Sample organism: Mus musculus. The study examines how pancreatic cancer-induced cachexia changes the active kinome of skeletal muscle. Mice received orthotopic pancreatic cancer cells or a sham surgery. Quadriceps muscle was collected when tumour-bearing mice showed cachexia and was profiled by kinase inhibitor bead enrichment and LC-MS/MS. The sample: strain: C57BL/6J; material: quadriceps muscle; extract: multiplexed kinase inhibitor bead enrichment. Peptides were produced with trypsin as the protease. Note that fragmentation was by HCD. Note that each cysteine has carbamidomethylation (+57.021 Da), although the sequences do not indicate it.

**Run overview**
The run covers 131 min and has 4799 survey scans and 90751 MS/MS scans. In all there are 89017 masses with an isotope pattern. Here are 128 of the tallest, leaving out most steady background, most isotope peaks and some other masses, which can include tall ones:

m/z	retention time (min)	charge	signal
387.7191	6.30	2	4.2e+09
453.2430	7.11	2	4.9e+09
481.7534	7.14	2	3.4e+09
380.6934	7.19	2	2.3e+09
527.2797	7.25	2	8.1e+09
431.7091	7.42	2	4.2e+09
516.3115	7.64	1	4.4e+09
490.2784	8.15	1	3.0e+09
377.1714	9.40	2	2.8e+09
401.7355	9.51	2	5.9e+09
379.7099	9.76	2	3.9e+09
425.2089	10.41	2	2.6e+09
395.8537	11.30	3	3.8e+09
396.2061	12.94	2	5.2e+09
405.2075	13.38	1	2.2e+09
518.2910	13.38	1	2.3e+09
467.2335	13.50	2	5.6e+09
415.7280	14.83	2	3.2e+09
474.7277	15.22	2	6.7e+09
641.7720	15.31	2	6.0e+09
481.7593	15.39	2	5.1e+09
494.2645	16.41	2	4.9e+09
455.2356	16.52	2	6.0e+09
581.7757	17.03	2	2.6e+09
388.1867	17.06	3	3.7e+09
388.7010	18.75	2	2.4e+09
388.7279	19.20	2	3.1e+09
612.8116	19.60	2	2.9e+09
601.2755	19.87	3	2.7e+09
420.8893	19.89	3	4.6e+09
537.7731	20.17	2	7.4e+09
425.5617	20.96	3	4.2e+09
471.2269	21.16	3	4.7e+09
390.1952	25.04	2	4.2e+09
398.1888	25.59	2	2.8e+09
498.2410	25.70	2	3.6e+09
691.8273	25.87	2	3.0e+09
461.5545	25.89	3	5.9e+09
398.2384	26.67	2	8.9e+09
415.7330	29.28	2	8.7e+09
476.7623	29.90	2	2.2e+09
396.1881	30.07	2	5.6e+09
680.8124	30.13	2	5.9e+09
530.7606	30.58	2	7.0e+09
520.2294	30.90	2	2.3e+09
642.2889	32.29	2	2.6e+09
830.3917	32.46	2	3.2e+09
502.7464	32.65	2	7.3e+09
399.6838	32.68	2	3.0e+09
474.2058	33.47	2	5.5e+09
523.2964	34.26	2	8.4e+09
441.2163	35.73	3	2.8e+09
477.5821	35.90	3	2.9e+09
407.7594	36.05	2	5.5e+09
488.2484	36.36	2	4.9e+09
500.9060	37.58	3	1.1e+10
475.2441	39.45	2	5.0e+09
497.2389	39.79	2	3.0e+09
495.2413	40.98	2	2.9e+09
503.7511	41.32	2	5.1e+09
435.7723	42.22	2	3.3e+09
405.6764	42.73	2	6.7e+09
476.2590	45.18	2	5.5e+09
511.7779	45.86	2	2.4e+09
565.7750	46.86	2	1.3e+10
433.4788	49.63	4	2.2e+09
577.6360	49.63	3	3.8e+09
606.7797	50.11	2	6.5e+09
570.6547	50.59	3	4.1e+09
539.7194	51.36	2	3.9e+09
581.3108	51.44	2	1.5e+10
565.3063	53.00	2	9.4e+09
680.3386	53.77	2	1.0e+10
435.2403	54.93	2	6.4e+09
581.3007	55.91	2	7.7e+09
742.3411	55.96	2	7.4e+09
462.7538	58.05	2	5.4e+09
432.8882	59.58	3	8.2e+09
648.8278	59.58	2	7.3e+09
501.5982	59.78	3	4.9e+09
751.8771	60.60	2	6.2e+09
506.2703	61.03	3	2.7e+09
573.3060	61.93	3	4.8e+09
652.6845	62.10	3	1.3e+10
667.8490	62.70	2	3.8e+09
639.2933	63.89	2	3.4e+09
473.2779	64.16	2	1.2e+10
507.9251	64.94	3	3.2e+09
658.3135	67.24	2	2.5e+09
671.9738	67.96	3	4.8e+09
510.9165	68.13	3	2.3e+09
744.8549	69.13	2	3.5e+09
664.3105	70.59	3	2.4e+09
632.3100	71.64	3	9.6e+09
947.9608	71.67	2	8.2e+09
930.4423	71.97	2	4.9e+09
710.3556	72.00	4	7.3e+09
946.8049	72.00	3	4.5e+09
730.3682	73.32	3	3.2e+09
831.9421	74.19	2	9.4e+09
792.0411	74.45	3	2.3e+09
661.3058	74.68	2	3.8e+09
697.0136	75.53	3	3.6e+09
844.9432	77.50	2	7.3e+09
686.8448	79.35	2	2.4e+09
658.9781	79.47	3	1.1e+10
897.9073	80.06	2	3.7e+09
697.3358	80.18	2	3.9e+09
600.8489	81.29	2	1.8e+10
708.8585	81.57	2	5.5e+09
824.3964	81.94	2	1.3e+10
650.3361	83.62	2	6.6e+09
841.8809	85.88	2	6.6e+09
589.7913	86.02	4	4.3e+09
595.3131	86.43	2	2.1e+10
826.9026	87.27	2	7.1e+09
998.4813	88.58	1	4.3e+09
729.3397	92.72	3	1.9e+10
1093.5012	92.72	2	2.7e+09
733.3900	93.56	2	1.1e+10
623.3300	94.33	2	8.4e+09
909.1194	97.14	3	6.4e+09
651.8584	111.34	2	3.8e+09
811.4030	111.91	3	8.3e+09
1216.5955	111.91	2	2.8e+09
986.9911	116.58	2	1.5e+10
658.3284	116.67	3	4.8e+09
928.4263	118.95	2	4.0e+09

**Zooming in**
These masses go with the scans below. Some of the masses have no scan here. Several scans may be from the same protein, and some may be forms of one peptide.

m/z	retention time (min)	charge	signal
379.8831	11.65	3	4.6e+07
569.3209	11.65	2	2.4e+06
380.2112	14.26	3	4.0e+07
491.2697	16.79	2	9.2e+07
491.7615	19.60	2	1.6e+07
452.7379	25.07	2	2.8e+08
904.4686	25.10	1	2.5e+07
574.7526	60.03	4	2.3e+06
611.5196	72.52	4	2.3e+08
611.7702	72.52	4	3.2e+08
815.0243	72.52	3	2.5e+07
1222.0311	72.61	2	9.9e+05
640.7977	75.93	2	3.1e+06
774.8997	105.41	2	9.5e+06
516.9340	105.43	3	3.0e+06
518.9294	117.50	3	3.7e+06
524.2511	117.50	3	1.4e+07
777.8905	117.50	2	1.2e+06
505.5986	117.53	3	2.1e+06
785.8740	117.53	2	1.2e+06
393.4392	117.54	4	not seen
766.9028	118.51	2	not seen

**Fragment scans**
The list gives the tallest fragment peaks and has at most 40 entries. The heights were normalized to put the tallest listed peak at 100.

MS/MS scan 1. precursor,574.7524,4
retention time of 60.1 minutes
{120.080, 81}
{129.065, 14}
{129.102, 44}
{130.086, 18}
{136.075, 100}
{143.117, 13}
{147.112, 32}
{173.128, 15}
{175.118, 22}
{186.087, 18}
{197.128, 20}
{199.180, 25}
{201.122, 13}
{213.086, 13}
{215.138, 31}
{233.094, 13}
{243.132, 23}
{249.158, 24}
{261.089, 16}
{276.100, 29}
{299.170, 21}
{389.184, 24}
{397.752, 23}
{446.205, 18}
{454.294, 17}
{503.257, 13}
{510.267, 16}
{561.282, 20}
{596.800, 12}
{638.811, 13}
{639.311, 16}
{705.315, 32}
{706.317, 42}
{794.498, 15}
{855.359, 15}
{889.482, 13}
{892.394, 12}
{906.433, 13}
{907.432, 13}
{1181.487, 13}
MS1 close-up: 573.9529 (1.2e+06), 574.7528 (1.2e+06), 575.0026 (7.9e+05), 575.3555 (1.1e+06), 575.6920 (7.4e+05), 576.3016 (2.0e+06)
Plausible peptides:
* IYENHPDVFSDSSMDHFQK (prob. 0.60)
Peak assignments:
{120.080, 81} = immonium F
{129.065, 14} = none
{129.102, 44} = y1-H2O
{130.086, 18} = y1-NH3
{136.075, 100} = immonium Y
{143.117, 13} = none
{147.112, 32} = y1
{173.128, 15} = none
{175.118, 22} = none
{186.087, 18} = none
{197.128, 20} = none
{199.180, 25} = none
{201.122, 13} = none
{213.086, 13} = none
{215.138, 31} = none
{233.094, 13} = none
{243.132, 23} = none
{249.158, 24} = a2
{261.089, 16} = none
{276.100, 29} = none
{299.170, 21} = none
{389.184, 24} = none
{397.752, 23} = none
{446.205, 18} = none
{454.294, 17} = none
{503.257, 13} = none
{510.267, 16} = none
{561.282, 20} = none
{596.800, 12} = none
{638.811, 13} = none
{639.311, 16} = none
{705.315, 32} = y12-H2O 2+
{706.317, 42} = none
{794.498, 15} = none
{855.359, 15} = none
{889.482, 13} = none
{892.394, 12} = y7
{906.433, 13} = none
{907.432, 13} = none
{1181.487, 13} = y10

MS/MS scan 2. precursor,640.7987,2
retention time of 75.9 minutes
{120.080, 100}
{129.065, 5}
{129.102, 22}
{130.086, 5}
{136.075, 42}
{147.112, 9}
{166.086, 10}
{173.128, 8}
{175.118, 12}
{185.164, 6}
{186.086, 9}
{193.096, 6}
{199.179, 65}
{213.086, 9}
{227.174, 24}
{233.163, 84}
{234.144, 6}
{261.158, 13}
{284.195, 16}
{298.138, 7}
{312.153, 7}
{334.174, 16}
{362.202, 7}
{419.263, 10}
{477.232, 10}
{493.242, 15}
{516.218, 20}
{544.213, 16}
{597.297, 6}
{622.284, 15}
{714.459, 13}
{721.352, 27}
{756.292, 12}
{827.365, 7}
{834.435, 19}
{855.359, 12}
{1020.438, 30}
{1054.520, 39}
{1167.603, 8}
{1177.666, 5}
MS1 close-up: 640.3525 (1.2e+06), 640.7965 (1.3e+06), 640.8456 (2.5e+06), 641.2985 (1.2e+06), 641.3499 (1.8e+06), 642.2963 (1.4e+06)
Plausible peptides: not identified

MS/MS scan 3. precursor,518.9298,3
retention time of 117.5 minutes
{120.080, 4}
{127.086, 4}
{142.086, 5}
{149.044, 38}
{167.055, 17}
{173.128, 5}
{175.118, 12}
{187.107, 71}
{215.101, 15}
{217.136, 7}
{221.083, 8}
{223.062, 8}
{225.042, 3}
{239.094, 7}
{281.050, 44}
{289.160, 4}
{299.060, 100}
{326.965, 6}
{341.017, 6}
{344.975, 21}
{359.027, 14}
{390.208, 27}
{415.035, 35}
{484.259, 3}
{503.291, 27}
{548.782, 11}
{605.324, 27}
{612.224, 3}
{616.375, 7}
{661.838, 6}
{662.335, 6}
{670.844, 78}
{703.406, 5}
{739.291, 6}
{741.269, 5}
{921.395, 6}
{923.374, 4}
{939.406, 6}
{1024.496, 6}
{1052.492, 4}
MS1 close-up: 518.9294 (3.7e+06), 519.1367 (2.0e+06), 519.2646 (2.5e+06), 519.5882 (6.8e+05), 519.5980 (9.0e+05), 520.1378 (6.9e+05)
Plausible peptides:
* DVMLEELSLLTNR, carrying a sodium ion in place of a proton (+21.982 Da) at an undetermined site (prob. 0.90)
Peak assignments:
{120.080, 4} = none
{127.086, 4} = none
{142.086, 5} = none
{149.044, 38} = none
{167.055, 17} = none
{173.128, 5} = none
{175.118, 12} = y1
{187.107, 71} = a2
{215.101, 15} = b2
{217.136, 7} = none
{221.083, 8} = none
{223.062, 8} = none
{225.042, 3} = none
{239.094, 7} = none
{281.050, 44} = none
{289.160, 4} = y2
{299.060, 100} = none
{326.965, 6} = none
{341.017, 6} = none
{344.975, 21} = none
{359.027, 14} = none
{390.208, 27} = y3
{415.035, 35} = none
{484.259, 3} = none
{503.291, 27} = y4
{548.782, 11} = y9 2+
{605.324, 27} = y10 2+
{612.224, 3} = none
{616.375, 7} = y5
{661.838, 6} = y11-H2O 2+
{662.335, 6} = y11-NH3 2+
{670.844, 78} = y11 2+
{703.406, 5} = y6
{739.291, 6} = b6
{741.269, 5} = none
{921.395, 6} = b8-H2O
{923.374, 4} = none
{939.406, 6} = b8
{1024.496, 6} = a9
{1052.492, 4} = b9

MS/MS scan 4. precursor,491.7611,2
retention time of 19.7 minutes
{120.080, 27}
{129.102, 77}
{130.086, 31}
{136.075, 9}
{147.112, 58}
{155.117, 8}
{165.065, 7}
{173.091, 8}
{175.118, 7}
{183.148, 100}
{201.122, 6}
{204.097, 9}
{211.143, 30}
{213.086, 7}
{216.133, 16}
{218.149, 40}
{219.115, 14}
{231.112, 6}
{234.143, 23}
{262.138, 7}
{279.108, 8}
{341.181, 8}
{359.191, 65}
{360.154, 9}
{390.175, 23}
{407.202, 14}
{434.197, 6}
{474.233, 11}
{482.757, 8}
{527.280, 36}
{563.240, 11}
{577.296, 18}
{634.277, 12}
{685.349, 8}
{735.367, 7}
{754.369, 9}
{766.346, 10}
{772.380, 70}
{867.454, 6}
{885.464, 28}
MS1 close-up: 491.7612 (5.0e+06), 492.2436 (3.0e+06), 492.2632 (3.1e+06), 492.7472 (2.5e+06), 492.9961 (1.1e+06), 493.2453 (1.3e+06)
Plausible peptides:
* PLSGTPAPN[+0.9840]K (prob. 0.99)
Peak assignments:
{120.080, 27} = none
{129.102, 77} = y1-H2O
{130.086, 31} = y1-NH3
{136.075, 9} = none
{147.112, 58} = y1
{155.117, 8} = none
{165.065, 7} = none
{173.091, 8} = none
{175.118, 7} = none
{183.148, 100} = a2
{201.122, 6} = int. LS
{204.097, 9} = none
{211.143, 30} = b2
{213.086, 7} = int. PN[+0.9840]
{216.133, 16} = none
{218.149, 40} = none
{219.115, 14} = none
{231.112, 6} = none
{234.143, 23} = none
{262.138, 7} = y2
{279.108, 8} = none
{341.181, 8} = y3-H2O
{359.191, 65} = y3
{360.154, 9} = none
{390.175, 23} = none
{407.202, 14} = none
{434.197, 6} = none
{474.233, 11} = none
{482.757, 8} = precursor-H2O 2+
{527.280, 36} = y5
{563.240, 11} = none
{577.296, 18} = none
{634.277, 12} = none
{685.349, 8} = y7
{735.367, 7} = none
{754.369, 9} = y8-H2O
{766.346, 10} = none
{772.380, 70} = y8
{867.454, 6} = y9-H2O
{885.464, 28} = y9

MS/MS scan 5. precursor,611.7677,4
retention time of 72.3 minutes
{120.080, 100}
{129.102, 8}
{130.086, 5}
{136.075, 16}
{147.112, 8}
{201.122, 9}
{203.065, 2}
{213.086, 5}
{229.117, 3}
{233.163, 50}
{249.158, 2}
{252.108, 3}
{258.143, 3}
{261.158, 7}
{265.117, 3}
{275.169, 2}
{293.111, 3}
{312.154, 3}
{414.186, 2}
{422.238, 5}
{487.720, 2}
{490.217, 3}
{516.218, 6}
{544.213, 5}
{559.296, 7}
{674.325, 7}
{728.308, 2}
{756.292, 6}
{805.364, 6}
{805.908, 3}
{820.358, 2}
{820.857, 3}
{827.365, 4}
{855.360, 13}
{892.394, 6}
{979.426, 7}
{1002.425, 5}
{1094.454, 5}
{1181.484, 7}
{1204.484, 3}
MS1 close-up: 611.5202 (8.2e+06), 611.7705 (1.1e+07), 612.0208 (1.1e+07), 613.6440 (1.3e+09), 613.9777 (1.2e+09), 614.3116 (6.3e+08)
Plausible peptides:
* FIYENHPDVFSDSSMDHFQK at M+1 (prob. 0.55)
* FIYEN[+0.9840]HPDVFSDSSMDHFQK (prob. 0.30)
The 1 Da shift has two readings: isotope or deamidation.
Peak assignments (first sequence):
{120.080, 100} = immonium F
{129.102, 8} = y1-H2O
{130.086, 5} = y1-NH3
{136.075, 16} = immonium Y
{147.112, 8} = y1
{201.122, 9} = none
{203.065, 2} = int. SD
{213.086, 5} = int. PD
{229.117, 3} = none
{233.163, 50} = a2
{249.158, 2} = none
{252.108, 3} = int. NH
{258.143, 3} = y2-NH3
{261.158, 7} = b2
{265.117, 3} = int. YE-CO
{275.169, 2} = y2
{293.111, 3} = int. YE
{312.154, 3} = int. PDV
{414.186, 2} = none
{422.238, 5} = y3
{487.720, 2} = none
{490.217, 3} = y8 2+
{516.218, 6} = none
{544.213, 5} = int. YENH
{559.296, 7} = y4
{674.325, 7} = y5
{728.308, 2} = y18 3+
{756.292, 6} = none
{805.364, 6} = y6
{805.908, 3} = none
{820.358, 2} = y14 2+
{820.857, 3} = y14 2+ 13C
{827.365, 4} = none
{855.360, 13} = none
{892.394, 6} = y7
{979.426, 7} = y8
{1002.425, 5} = none
{1094.454, 5} = y9
{1181.484, 7} = y10
{1204.484, 3} = none

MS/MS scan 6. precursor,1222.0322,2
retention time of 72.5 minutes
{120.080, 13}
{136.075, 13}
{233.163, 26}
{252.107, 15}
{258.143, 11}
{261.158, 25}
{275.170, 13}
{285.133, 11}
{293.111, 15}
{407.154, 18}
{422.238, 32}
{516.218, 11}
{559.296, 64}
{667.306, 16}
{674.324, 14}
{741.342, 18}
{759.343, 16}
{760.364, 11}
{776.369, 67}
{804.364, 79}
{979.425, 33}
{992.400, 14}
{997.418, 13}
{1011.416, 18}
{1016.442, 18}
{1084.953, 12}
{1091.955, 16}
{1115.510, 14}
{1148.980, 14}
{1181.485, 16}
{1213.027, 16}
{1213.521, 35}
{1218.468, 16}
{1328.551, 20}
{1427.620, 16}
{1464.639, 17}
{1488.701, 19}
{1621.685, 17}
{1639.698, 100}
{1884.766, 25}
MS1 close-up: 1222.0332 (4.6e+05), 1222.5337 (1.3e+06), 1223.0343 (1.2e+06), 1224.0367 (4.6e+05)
Plausible peptides:
* FIYENHPDVFSDSSMDHFQK (prob. 0.99)
Peak assignments:
{120.080, 13} = immonium F
{136.075, 13} = immonium Y
{233.163, 26} = a2
{252.107, 15} = int. NH
{258.143, 11} = y2-NH3
{261.158, 25} = b2
{275.170, 13} = y2
{285.133, 11} = int. HF
{293.111, 15} = int. YE
{407.154, 18} = int. YEN
{422.238, 32} = y3
{516.218, 11} = none
{559.296, 64} = y4
{667.306, 16} = b5
{674.324, 14} = y5
{741.342, 18} = none
{759.343, 16} = none
{760.364, 11} = none
{776.369, 67} = a6
{804.364, 79} = b6
{979.425, 33} = y8
{992.400, 14} = none
{997.418, 13} = none
{1011.416, 18} = b17 2+
{1016.442, 18} = b8
{1084.953, 12} = b18 2+
{1091.955, 16} = y18 2+
{1115.510, 14} = b9
{1148.980, 14} = b19 2+
{1181.485, 16} = y10
{1213.027, 16} = precursor-H2O 2+
{1213.521, 35} = precursor-NH3 2+
{1218.468, 16} = none
{1328.551, 20} = y11
{1427.620, 16} = y12
{1464.639, 17} = b12
{1488.701, 19} = none
{1621.685, 17} = b14-NH3
{1639.698, 100} = y14
{1884.766, 25} = b16

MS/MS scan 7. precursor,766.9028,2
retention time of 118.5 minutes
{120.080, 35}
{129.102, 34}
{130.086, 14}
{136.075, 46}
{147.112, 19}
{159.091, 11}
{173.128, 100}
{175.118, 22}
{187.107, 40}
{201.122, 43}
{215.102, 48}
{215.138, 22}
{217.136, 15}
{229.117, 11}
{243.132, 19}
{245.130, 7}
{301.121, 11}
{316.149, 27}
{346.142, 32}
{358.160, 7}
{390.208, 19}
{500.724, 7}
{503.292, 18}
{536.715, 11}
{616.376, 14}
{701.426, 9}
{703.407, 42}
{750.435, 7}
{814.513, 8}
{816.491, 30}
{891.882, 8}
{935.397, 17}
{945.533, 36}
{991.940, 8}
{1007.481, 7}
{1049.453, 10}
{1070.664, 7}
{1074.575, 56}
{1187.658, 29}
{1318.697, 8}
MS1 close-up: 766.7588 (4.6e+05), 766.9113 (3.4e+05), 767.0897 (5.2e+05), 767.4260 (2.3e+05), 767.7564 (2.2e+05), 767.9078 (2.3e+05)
Against scan 3, this peptide measures about 21.98 Da lighter. The peaks in common include scan 3's b2, y1, y3, y4, y5 and y6.
Plausible peptides:
* DVMLEELSLLTNR (prob. 0.99)
Peak assignments:
{120.080, 35} = none
{129.102, 34} = none
{130.086, 14} = none
{136.075, 46} = none
{147.112, 19} = none
{159.091, 11} = none
{173.128, 100} = int. LS-CO
{175.118, 22} = y1
{187.107, 40} = a2
{201.122, 43} = int. LS
{215.102, 48} = b2
{215.138, 22} = int. LT
{217.136, 15} = int. ML-CO
{229.117, 11} = none
{243.132, 19} = int. LE
{245.130, 7} = int. ML
{301.121, 11} = none
{316.149, 27} = none
{346.142, 32} = b3
{358.160, 7} = none
{390.208, 19} = y3
{500.724, 7} = none
{503.292, 18} = y4
{536.715, 11} = none
{616.376, 14} = y5
{701.426, 9} = none
{703.407, 42} = y6
{750.435, 7} = none
{814.513, 8} = none
{816.491, 30} = y7
{891.882, 8} = none
{935.397, 17} = none
{945.533, 36} = y8
{991.940, 8} = none
{1007.481, 7} = none
{1049.453, 10} = none
{1070.664, 7} = none
{1074.575, 56} = y9
{1187.658, 29} = y10
{1318.697, 8} = y11

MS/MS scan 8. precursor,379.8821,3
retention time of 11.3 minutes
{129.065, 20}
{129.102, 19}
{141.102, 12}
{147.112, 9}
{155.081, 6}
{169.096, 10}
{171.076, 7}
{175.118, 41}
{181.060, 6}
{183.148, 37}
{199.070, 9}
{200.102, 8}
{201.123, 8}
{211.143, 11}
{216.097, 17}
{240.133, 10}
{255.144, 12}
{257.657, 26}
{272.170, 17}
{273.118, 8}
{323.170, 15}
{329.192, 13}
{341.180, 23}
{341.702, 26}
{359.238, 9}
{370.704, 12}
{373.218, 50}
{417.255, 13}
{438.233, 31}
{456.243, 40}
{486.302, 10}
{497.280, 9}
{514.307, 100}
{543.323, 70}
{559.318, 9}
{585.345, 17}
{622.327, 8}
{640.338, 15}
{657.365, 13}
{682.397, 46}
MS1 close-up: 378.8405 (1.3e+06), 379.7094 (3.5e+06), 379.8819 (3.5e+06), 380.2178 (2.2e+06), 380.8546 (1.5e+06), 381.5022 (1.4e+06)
Relative to scan 4, this peptide measures about 155.12 Da heavier. Shared peaks include that scan's b2. Shifted by that mass: that scan's y2 to 417.255 (y3 here), y3 to 514.307 (y4 here), y5 to 682.397 (y6 here).
Plausible peptides:
* PLSGTPAPNKR (prob. 0.99)
Peak assignments:
{129.065, 20} = none
{129.102, 19} = none
{141.102, 12} = int. PA-CO
{147.112, 9} = none
{155.081, 6} = none
{169.096, 10} = int. PA
{171.076, 7} = none
{175.118, 41} = y1
{181.060, 6} = none
{183.148, 37} = a2
{199.070, 9} = none
{200.102, 8} = none
{201.123, 8} = int. LS
{211.143, 11} = b2
{216.097, 17} = none
{240.133, 10} = none
{255.144, 12} = none
{257.657, 26} = y4 2+
{272.170, 17} = none
{273.118, 8} = none
{323.170, 15} = none
{329.192, 13} = none
{341.180, 23} = none
{341.702, 26} = y6 2+
{359.238, 9} = none
{370.704, 12} = none
{373.218, 50} = none
{417.255, 13} = y3
{438.233, 31} = b5-H2O
{456.243, 40} = b5
{486.302, 10} = none
{497.280, 9} = y4-NH3
{514.307, 100} = y4
{543.323, 70} = none
{559.318, 9} = none
{585.345, 17} = y5
{622.327, 8} = none
{640.338, 15} = none
{657.365, 13} = none
{682.397, 46} = y6

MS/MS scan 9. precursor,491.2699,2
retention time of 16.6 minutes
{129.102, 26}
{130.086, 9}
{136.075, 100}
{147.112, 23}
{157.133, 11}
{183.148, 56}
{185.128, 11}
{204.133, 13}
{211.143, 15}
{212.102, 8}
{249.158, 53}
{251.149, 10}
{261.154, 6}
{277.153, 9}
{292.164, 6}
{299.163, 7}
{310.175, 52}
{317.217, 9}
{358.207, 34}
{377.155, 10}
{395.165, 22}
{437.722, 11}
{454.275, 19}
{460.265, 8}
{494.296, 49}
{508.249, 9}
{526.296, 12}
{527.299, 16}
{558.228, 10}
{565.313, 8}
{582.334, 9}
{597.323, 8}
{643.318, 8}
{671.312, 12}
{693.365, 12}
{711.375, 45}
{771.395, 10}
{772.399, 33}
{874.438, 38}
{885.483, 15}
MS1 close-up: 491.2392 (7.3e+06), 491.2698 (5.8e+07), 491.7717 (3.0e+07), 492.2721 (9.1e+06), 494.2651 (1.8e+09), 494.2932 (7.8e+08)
Against scan 4, this peptide measures about 0.98 Da lighter. Shared peaks include scan 4's b2 and y1. Moved by the same mass: scan 4's y2 to 261.154, y3 to 358.207, y5 to 526.296, y8 to 771.395.
Plausible peptides:
* PLSGTPAPNK (prob. 0.99)
Peak assignments:
{129.102, 26} = y1-H2O
{130.086, 9} = y1-NH3
{136.075, 100} = none
{147.112, 23} = y1
{157.133, 11} = none
{183.148, 56} = a2
{185.128, 11} = none
{204.133, 13} = none
{211.143, 15} = b2
{212.102, 8} = none
{249.158, 53} = none
{251.149, 10} = none
{261.154, 6} = y2
{277.153, 9} = none
{292.164, 6} = none
{299.163, 7} = none
{310.175, 52} = none
{317.217, 9} = none
{358.207, 34} = y3
{377.155, 10} = none
{395.165, 22} = none
{437.722, 11} = none
{454.275, 19} = none
{460.265, 8} = none
{494.296, 49} = none
{508.249, 9} = none
{526.296, 12} = y5
{527.299, 16} = none
{558.228, 10} = none
{565.313, 8} = none
{582.334, 9} = none
{597.323, 8} = none
{643.318, 8} = none
{671.312, 12} = none
{693.365, 12} = none
{711.375, 45} = none
{771.395, 10} = y8
{772.399, 33} = none
{874.438, 38} = none
{885.483, 15} = none

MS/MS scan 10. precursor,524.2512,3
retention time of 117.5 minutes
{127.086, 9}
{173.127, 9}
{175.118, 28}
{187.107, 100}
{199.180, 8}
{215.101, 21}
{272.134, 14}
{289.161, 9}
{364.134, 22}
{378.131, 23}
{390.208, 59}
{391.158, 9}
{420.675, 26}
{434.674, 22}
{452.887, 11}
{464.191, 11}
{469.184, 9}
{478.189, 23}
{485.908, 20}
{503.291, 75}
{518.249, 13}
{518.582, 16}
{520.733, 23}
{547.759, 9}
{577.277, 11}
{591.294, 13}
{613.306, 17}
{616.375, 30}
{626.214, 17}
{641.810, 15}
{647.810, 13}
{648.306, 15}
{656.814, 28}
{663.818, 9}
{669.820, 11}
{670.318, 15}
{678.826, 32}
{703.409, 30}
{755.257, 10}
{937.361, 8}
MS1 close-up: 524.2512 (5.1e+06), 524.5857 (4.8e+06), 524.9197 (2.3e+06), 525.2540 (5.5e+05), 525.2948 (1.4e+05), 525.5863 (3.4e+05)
Against scan 7, this peptide measures about 37.94 Da heavier. Recurring here: scan 7's b2, y1, y3, y4, y5 and y6.
Plausible peptides:
* DVMLEELSLLTNR with a calcium ion in place of two protons (+37.947 Da) (unlocalised) (prob. 0.90)
Peak assignments:
{127.086, 9} = none
{173.127, 9} = none
{175.118, 28} = y1
{187.107, 100} = a2
{199.180, 8} = none
{215.101, 21} = b2
{272.134, 14} = y2-NH3
{289.161, 9} = y2
{364.134, 22} = none
{378.131, 23} = none
{390.208, 59} = y3
{391.158, 9} = none
{420.675, 26} = none
{434.674, 22} = none
{452.887, 11} = y11 3+
{464.191, 11} = none
{469.184, 9} = none
{478.189, 23} = none
{485.908, 20} = y12 3+
{503.291, 75} = y4
{518.249, 13} = precursor-H2O 3+
{518.582, 16} = precursor-H2O 3+ 13C
{520.733, 23} = none
{547.759, 9} = y9-H2O 2+
{577.277, 11} = none
{591.294, 13} = none
{613.306, 17} = y10 2+
{616.375, 30} = y5
{626.214, 17} = b5
{641.810, 15} = none
{647.810, 13} = none
{648.306, 15} = none
{656.814, 28} = none
{663.818, 9} = none
{669.820, 11} = y11-H2O 2+
{670.318, 15} = y11-NH3 2+
{678.826, 32} = y11 2+
{703.409, 30} = y6
{755.257, 10} = b6
{937.361, 8} = b8-H2O

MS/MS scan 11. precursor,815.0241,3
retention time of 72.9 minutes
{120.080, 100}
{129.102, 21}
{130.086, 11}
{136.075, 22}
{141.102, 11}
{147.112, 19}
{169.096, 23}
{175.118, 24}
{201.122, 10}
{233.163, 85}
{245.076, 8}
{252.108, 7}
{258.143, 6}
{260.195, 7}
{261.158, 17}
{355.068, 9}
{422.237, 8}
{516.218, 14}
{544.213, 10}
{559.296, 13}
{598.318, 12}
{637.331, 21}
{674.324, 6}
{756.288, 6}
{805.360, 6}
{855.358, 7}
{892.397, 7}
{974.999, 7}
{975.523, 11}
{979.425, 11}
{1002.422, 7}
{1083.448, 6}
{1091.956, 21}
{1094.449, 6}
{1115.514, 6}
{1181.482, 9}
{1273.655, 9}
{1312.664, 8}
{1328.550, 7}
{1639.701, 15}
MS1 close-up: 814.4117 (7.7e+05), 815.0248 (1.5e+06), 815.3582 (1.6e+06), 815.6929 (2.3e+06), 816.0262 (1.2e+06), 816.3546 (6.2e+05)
The same neutral mass as scan 6, in a different charge state and at about the same time. The peaks in common include that scan's y3, y4, y5, y8, y10, y11, y14 and y18 2+.
Plausible peptides:
* FIYENHPDVFSDSSMDHFQK (prob. 0.99)
Peak assignments:
{120.080, 100} = immonium F
{129.102, 21} = y1-H2O
{130.086, 11} = y1-NH3
{136.075, 22} = immonium Y
{141.102, 11} = none
{147.112, 19} = y1
{169.096, 23} = none
{175.118, 24} = none
{201.122, 10} = none
{233.163, 85} = a2
{245.076, 8} = none
{252.108, 7} = int. NH
{258.143, 6} = y2-NH3
{260.195, 7} = none
{261.158, 17} = b2
{355.068, 9} = none
{422.237, 8} = y3
{516.218, 14} = none
{544.213, 10} = int. YENH
{559.296, 13} = y4
{598.318, 12} = none
{637.331, 21} = none
{674.324, 6} = y5
{756.288, 6} = none
{805.360, 6} = y6
{855.358, 7} = none
{892.397, 7} = y7
{974.999, 7} = none
{975.523, 11} = none
{979.425, 11} = y8
{1002.422, 7} = none
{1083.448, 6} = y18-NH3 2+
{1091.956, 21} = y18 2+
{1094.449, 6} = y9
{1115.514, 6} = b9
{1181.482, 9} = y10
{1273.655, 9} = none
{1312.664, 8} = none
{1328.550, 7} = y11
{1639.701, 15} = y14

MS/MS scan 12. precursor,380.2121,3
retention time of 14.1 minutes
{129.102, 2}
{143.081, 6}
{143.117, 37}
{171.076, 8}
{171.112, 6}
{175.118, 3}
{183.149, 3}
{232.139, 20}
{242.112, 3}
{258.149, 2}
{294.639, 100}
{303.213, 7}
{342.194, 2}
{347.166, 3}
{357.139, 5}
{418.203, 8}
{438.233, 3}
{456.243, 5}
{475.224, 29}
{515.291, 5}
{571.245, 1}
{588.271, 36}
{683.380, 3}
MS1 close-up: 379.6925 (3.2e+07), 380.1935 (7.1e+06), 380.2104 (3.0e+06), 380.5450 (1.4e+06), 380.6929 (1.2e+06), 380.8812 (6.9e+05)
Relative to scan 8, the neutral mass is about 0.99 Da heavier. Recurring here: scan 8's b5 and y1. Moved by the same mass, divided by the ion's charge: scan 8's y4 to 515.291, y4 2+ to 258.149, y6 to 683.380, y6 2+ to 342.194.
Plausible peptides:
* PLSGTPAPN[+0.9840]KR (prob. 0.70)
Peak assignments:
{129.102, 2} = none
{143.081, 6} = none
{143.117, 37} = none
{171.076, 8} = none
{171.112, 6} = none
{175.118, 3} = y1
{183.149, 3} = a2
{232.139, 20} = none
{242.112, 3} = none
{258.149, 2} = y4 2+
{294.639, 100} = none
{303.213, 7} = y2
{342.194, 2} = y6 2+
{347.166, 3} = none
{357.139, 5} = none
{418.203, 8} = none
{438.233, 3} = b5-H2O
{456.243, 5} = b5
{475.224, 29} = none
{515.291, 5} = y4
{571.245, 1} = none
{588.271, 36} = none
{683.380, 3} = y6

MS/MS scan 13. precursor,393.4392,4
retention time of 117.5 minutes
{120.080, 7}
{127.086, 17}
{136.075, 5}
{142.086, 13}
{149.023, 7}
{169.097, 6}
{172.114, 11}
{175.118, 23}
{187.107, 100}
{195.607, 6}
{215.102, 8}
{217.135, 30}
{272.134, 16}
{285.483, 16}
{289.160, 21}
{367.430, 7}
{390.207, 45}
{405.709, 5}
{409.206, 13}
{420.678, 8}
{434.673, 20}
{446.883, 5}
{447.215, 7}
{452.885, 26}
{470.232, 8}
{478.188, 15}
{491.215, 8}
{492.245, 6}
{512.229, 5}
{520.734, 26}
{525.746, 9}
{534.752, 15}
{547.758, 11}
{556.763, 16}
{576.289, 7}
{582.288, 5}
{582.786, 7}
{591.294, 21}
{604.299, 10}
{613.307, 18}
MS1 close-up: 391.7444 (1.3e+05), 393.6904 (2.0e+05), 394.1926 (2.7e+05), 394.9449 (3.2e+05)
Same neutral mass as scan 10, in a different charge state and at about the same time. A modification may sit on another residue here, which would move the fragments between the two sites. The peaks in common include that scan's b2, y1, y2, y3 and y10 2+.
Plausible peptides:
* DVMLEELSLLTNR with a calcium ion in place of two protons (+37.947 Da); the site is not settled (prob. 0.90)
Peak assignments:
{120.080, 7} = none
{127.086, 17} = none
{136.075, 5} = none
{142.086, 13} = none
{149.023, 7} = none
{169.097, 6} = none
{172.114, 11} = none
{175.118, 23} = y1
{187.107, 100} = a2
{195.607, 6} = y3 2+
{215.102, 8} = b2
{217.135, 30} = none
{272.134, 16} = y2-NH3
{285.483, 16} = none
{289.160, 21} = y2
{367.430, 7} = none
{390.207, 45} = y3
{405.709, 5} = none
{409.206, 13} = none
{420.678, 8} = none
{434.673, 20} = none
{446.883, 5} = none
{447.215, 7} = none
{452.885, 26} = none
{470.232, 8} = none
{478.188, 15} = none
{491.215, 8} = none
{492.245, 6} = y8 2+
{512.229, 5} = none
{520.734, 26} = none
{525.746, 9} = none
{534.752, 15} = none
{547.758, 11} = y9-H2O 2+
{556.763, 16} = y9 2+
{576.289, 7} = none
{582.288, 5} = none
{582.786, 7} = none
{591.294, 21} = none
{604.299, 10} = y10-H2O 2+
{613.307, 18} = y10 2+

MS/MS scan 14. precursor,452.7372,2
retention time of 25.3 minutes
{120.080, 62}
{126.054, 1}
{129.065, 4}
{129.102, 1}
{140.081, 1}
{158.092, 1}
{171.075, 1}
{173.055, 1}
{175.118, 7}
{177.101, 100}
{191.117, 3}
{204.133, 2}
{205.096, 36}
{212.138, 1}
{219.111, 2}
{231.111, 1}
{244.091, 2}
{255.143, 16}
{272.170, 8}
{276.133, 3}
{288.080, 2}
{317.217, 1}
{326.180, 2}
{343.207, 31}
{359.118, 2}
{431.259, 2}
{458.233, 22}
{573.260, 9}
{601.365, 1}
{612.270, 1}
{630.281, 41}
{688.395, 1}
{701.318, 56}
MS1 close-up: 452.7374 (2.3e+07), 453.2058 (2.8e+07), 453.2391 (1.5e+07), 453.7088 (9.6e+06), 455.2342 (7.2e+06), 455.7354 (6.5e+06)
Plausible peptides:
* ESSGLNLGK (prob. 0.90)
Peak assignments:
{120.080, 62} = none
{126.054, 1} = none
{129.065, 4} = none
{129.102, 1} = y1-H2O
{140.081, 1} = none
{158.092, 1} = none
{171.075, 1} = none
{173.055, 1} = none
{175.118, 7} = none
{177.101, 100} = none
{191.117, 3} = none
{204.133, 2} = y2
{205.096, 36} = none
{212.138, 1} = none
{219.111, 2} = none
{231.111, 1} = none
{244.091, 2} = none
{255.143, 16} = none
{272.170, 8} = none
{276.133, 3} = none
{288.080, 2} = none
{317.217, 1} = y3
{326.180, 2} = none
{343.207, 31} = none
{359.118, 2} = none
{431.259, 2} = y4
{458.233, 22} = none
{573.260, 9} = none
{601.365, 1} = y6
{612.270, 1} = none
{630.281, 41} = none
{688.395, 1} = y7
{701.318, 56} = none

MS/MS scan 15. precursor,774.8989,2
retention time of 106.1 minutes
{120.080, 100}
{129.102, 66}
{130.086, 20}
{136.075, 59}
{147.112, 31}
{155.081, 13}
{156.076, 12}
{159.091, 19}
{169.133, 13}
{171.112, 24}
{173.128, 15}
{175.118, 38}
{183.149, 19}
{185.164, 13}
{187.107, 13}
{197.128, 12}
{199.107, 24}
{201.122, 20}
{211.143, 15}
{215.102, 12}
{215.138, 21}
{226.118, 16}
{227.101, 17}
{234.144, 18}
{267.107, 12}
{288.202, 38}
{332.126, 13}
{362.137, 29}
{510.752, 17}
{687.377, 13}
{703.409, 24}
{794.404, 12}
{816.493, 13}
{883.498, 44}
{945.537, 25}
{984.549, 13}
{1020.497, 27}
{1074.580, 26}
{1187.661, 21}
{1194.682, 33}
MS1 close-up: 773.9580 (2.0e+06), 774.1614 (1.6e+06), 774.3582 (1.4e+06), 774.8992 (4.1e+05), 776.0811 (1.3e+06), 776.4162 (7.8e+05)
Compared with scan 7, the neutral mass is about 15.99 Da heavier. Recurring here: scan 7's b2, y1, y6, y7, y8, y9 and y10. Shifted by that mass: that scan's b3 to 362.137.
Plausible peptides:
* DVM[+15.9949]LEELSLLTNR (prob. 0.99)
Peak assignments:
{120.080, 100} = none
{129.102, 66} = none
{130.086, 20} = none
{136.075, 59} = none
{147.112, 31} = none
{155.081, 13} = none
{156.076, 12} = none
{159.091, 19} = none
{169.133, 13} = none
{171.112, 24} = none
{173.128, 15} = none
{175.118, 38} = y1
{183.149, 19} = none
{185.164, 13} = none
{187.107, 13} = a2
{197.128, 12} = none
{199.107, 24} = none
{201.122, 20} = none
{211.143, 15} = none
{215.102, 12} = b2
{215.138, 21} = none
{226.118, 16} = none
{227.101, 17} = none
{234.144, 18} = none
{267.107, 12} = none
{288.202, 38} = none
{332.126, 13} = none
{362.137, 29} = b3
{510.752, 17} = none
{687.377, 13} = none
{703.409, 24} = y6
{794.404, 12} = none
{816.493, 13} = y7
{883.498, 44} = none
{945.537, 25} = y8
{984.549, 13} = none
{1020.497, 27} = none
{1074.580, 26} = y9
{1187.661, 21} = y10
{1194.682, 33} = none

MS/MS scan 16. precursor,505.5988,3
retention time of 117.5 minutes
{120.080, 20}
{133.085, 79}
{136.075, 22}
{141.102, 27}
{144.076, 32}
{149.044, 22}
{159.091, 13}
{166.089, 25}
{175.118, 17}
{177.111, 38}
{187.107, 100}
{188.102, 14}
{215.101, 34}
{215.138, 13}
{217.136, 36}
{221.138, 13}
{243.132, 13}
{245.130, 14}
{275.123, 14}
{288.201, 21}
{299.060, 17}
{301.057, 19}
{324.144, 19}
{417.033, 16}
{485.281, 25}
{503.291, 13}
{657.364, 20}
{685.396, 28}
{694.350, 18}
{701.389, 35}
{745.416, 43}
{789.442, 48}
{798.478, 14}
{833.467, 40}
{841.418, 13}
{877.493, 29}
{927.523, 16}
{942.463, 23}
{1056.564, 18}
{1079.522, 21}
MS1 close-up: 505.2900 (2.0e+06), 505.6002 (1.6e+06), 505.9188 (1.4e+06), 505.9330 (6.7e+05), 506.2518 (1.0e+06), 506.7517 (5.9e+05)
Relative to scan 7, the neutral mass is about 18.02 Da lighter. Recurring here: scan 7's b2, y1 and y4. Moved by the same mass: that scan's y6 to 685.396, y7 to 798.478, y8 to 927.523, y9 to 1056.564.
Plausible peptides:
* DVMLEELS[-18.0106]LLTNR (prob. 0.60)
* DVMLEELSLLT[-18.0106]NR (prob. 0.25)
The peaks do not settle the modification site.
Peak assignments (first sequence):
{120.080, 20} = none
{133.085, 79} = none
{136.075, 22} = none
{141.102, 27} = none
{144.076, 32} = none
{149.044, 22} = none
{159.091, 13} = none
{166.089, 25} = none
{175.118, 17} = y1
{177.111, 38} = none
{187.107, 100} = a2
{188.102, 14} = none
{215.101, 34} = b2
{215.138, 13} = none
{217.136, 36} = none
{221.138, 13} = none
{243.132, 13} = none
{245.130, 14} = none
{275.123, 14} = none
{288.201, 21} = none
{299.060, 17} = none
{301.057, 19} = none
{324.144, 19} = none
{417.033, 16} = none
{485.281, 25} = y4-H2O
{503.291, 13} = y4
{657.364, 20} = none
{685.396, 28} = y6
{694.350, 18} = none
{701.389, 35} = none
{745.416, 43} = none
{789.442, 48} = none
{798.478, 14} = y7
{833.467, 40} = none
{841.418, 13} = none
{877.493, 29} = none
{927.523, 16} = y8
{942.463, 23} = none
{1056.564, 18} = y9
{1079.522, 21} = none

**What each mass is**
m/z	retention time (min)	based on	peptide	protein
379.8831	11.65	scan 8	PLSGTPAPNKR	Myoz1
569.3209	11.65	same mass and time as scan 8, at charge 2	PLSGTPAPNKR	Myoz1
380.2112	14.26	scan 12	PLSGTPAPN[+0.9840]KR (uncertain)	Myoz1, if the peptide is right
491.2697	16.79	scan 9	PLSGTPAPNK	Myoz1
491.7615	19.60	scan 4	PLSGTPAPN[+0.9840]K	Myoz1
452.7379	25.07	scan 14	ESSGLNLGK	Myoz1
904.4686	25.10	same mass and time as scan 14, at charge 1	ESSGLNLGK	Myoz1
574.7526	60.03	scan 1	IYENHPDVFSDSSMDHFQK (uncertain)	Myoz1, if the peptide is right
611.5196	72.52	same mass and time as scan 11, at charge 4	FIYENHPDVFSDSSMDHFQK	Myoz1
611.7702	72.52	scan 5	FIYENHPDVFSDSSMDHFQK at M+1 (uncertain)	Myoz1
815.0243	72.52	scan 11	FIYENHPDVFSDSSMDHFQK	Myoz1
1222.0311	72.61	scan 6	FIYENHPDVFSDSSMDHFQK	Myoz1
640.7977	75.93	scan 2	unassigned	-
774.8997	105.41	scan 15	DVM[+15.9949]LEELSLLTNR	Myoz1
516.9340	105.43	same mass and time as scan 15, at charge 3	DVM[+15.9949]LEELSLLTNR	Myoz1
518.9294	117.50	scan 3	DVMLEELSLLTNR + a sodium ion in place of a proton (+21.982 Da) (site open)	Myoz1
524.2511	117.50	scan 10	DVMLEELSLLTNR plus a calcium ion in place of two protons (+37.947 Da), site not determined	Myoz1
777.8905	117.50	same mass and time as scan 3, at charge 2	DVMLEELSLLTNR with a sodium ion in place of a proton (+21.982 Da); the site is not settled	Myoz1
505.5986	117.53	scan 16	DVMLEELS[-18.0106]LLTNR (site uncertain)	Myoz1
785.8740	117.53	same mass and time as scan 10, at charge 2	DVMLEELSLLTNR and a calcium ion in place of two protons (+37.947 Da), position not fixed by the fragments	Myoz1
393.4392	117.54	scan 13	DVMLEELSLLTNR plus a calcium ion in place of two protons (+37.947 Da), site not determined	Myoz1
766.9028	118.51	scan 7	DVMLEELSLLTNR	Myoz1

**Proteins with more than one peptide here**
- Scans 3, 4, 5, 6, 7, 8, 9, 10, 11, 13, 14, 15 and 16: 5 peptides of Myozenin-1 (Myoz1, Q9JK37). These scans cover residues 2-12, 28-36, 43-55 and 70-89 of its 296 residues. Scans 1 and 12 may belong here too.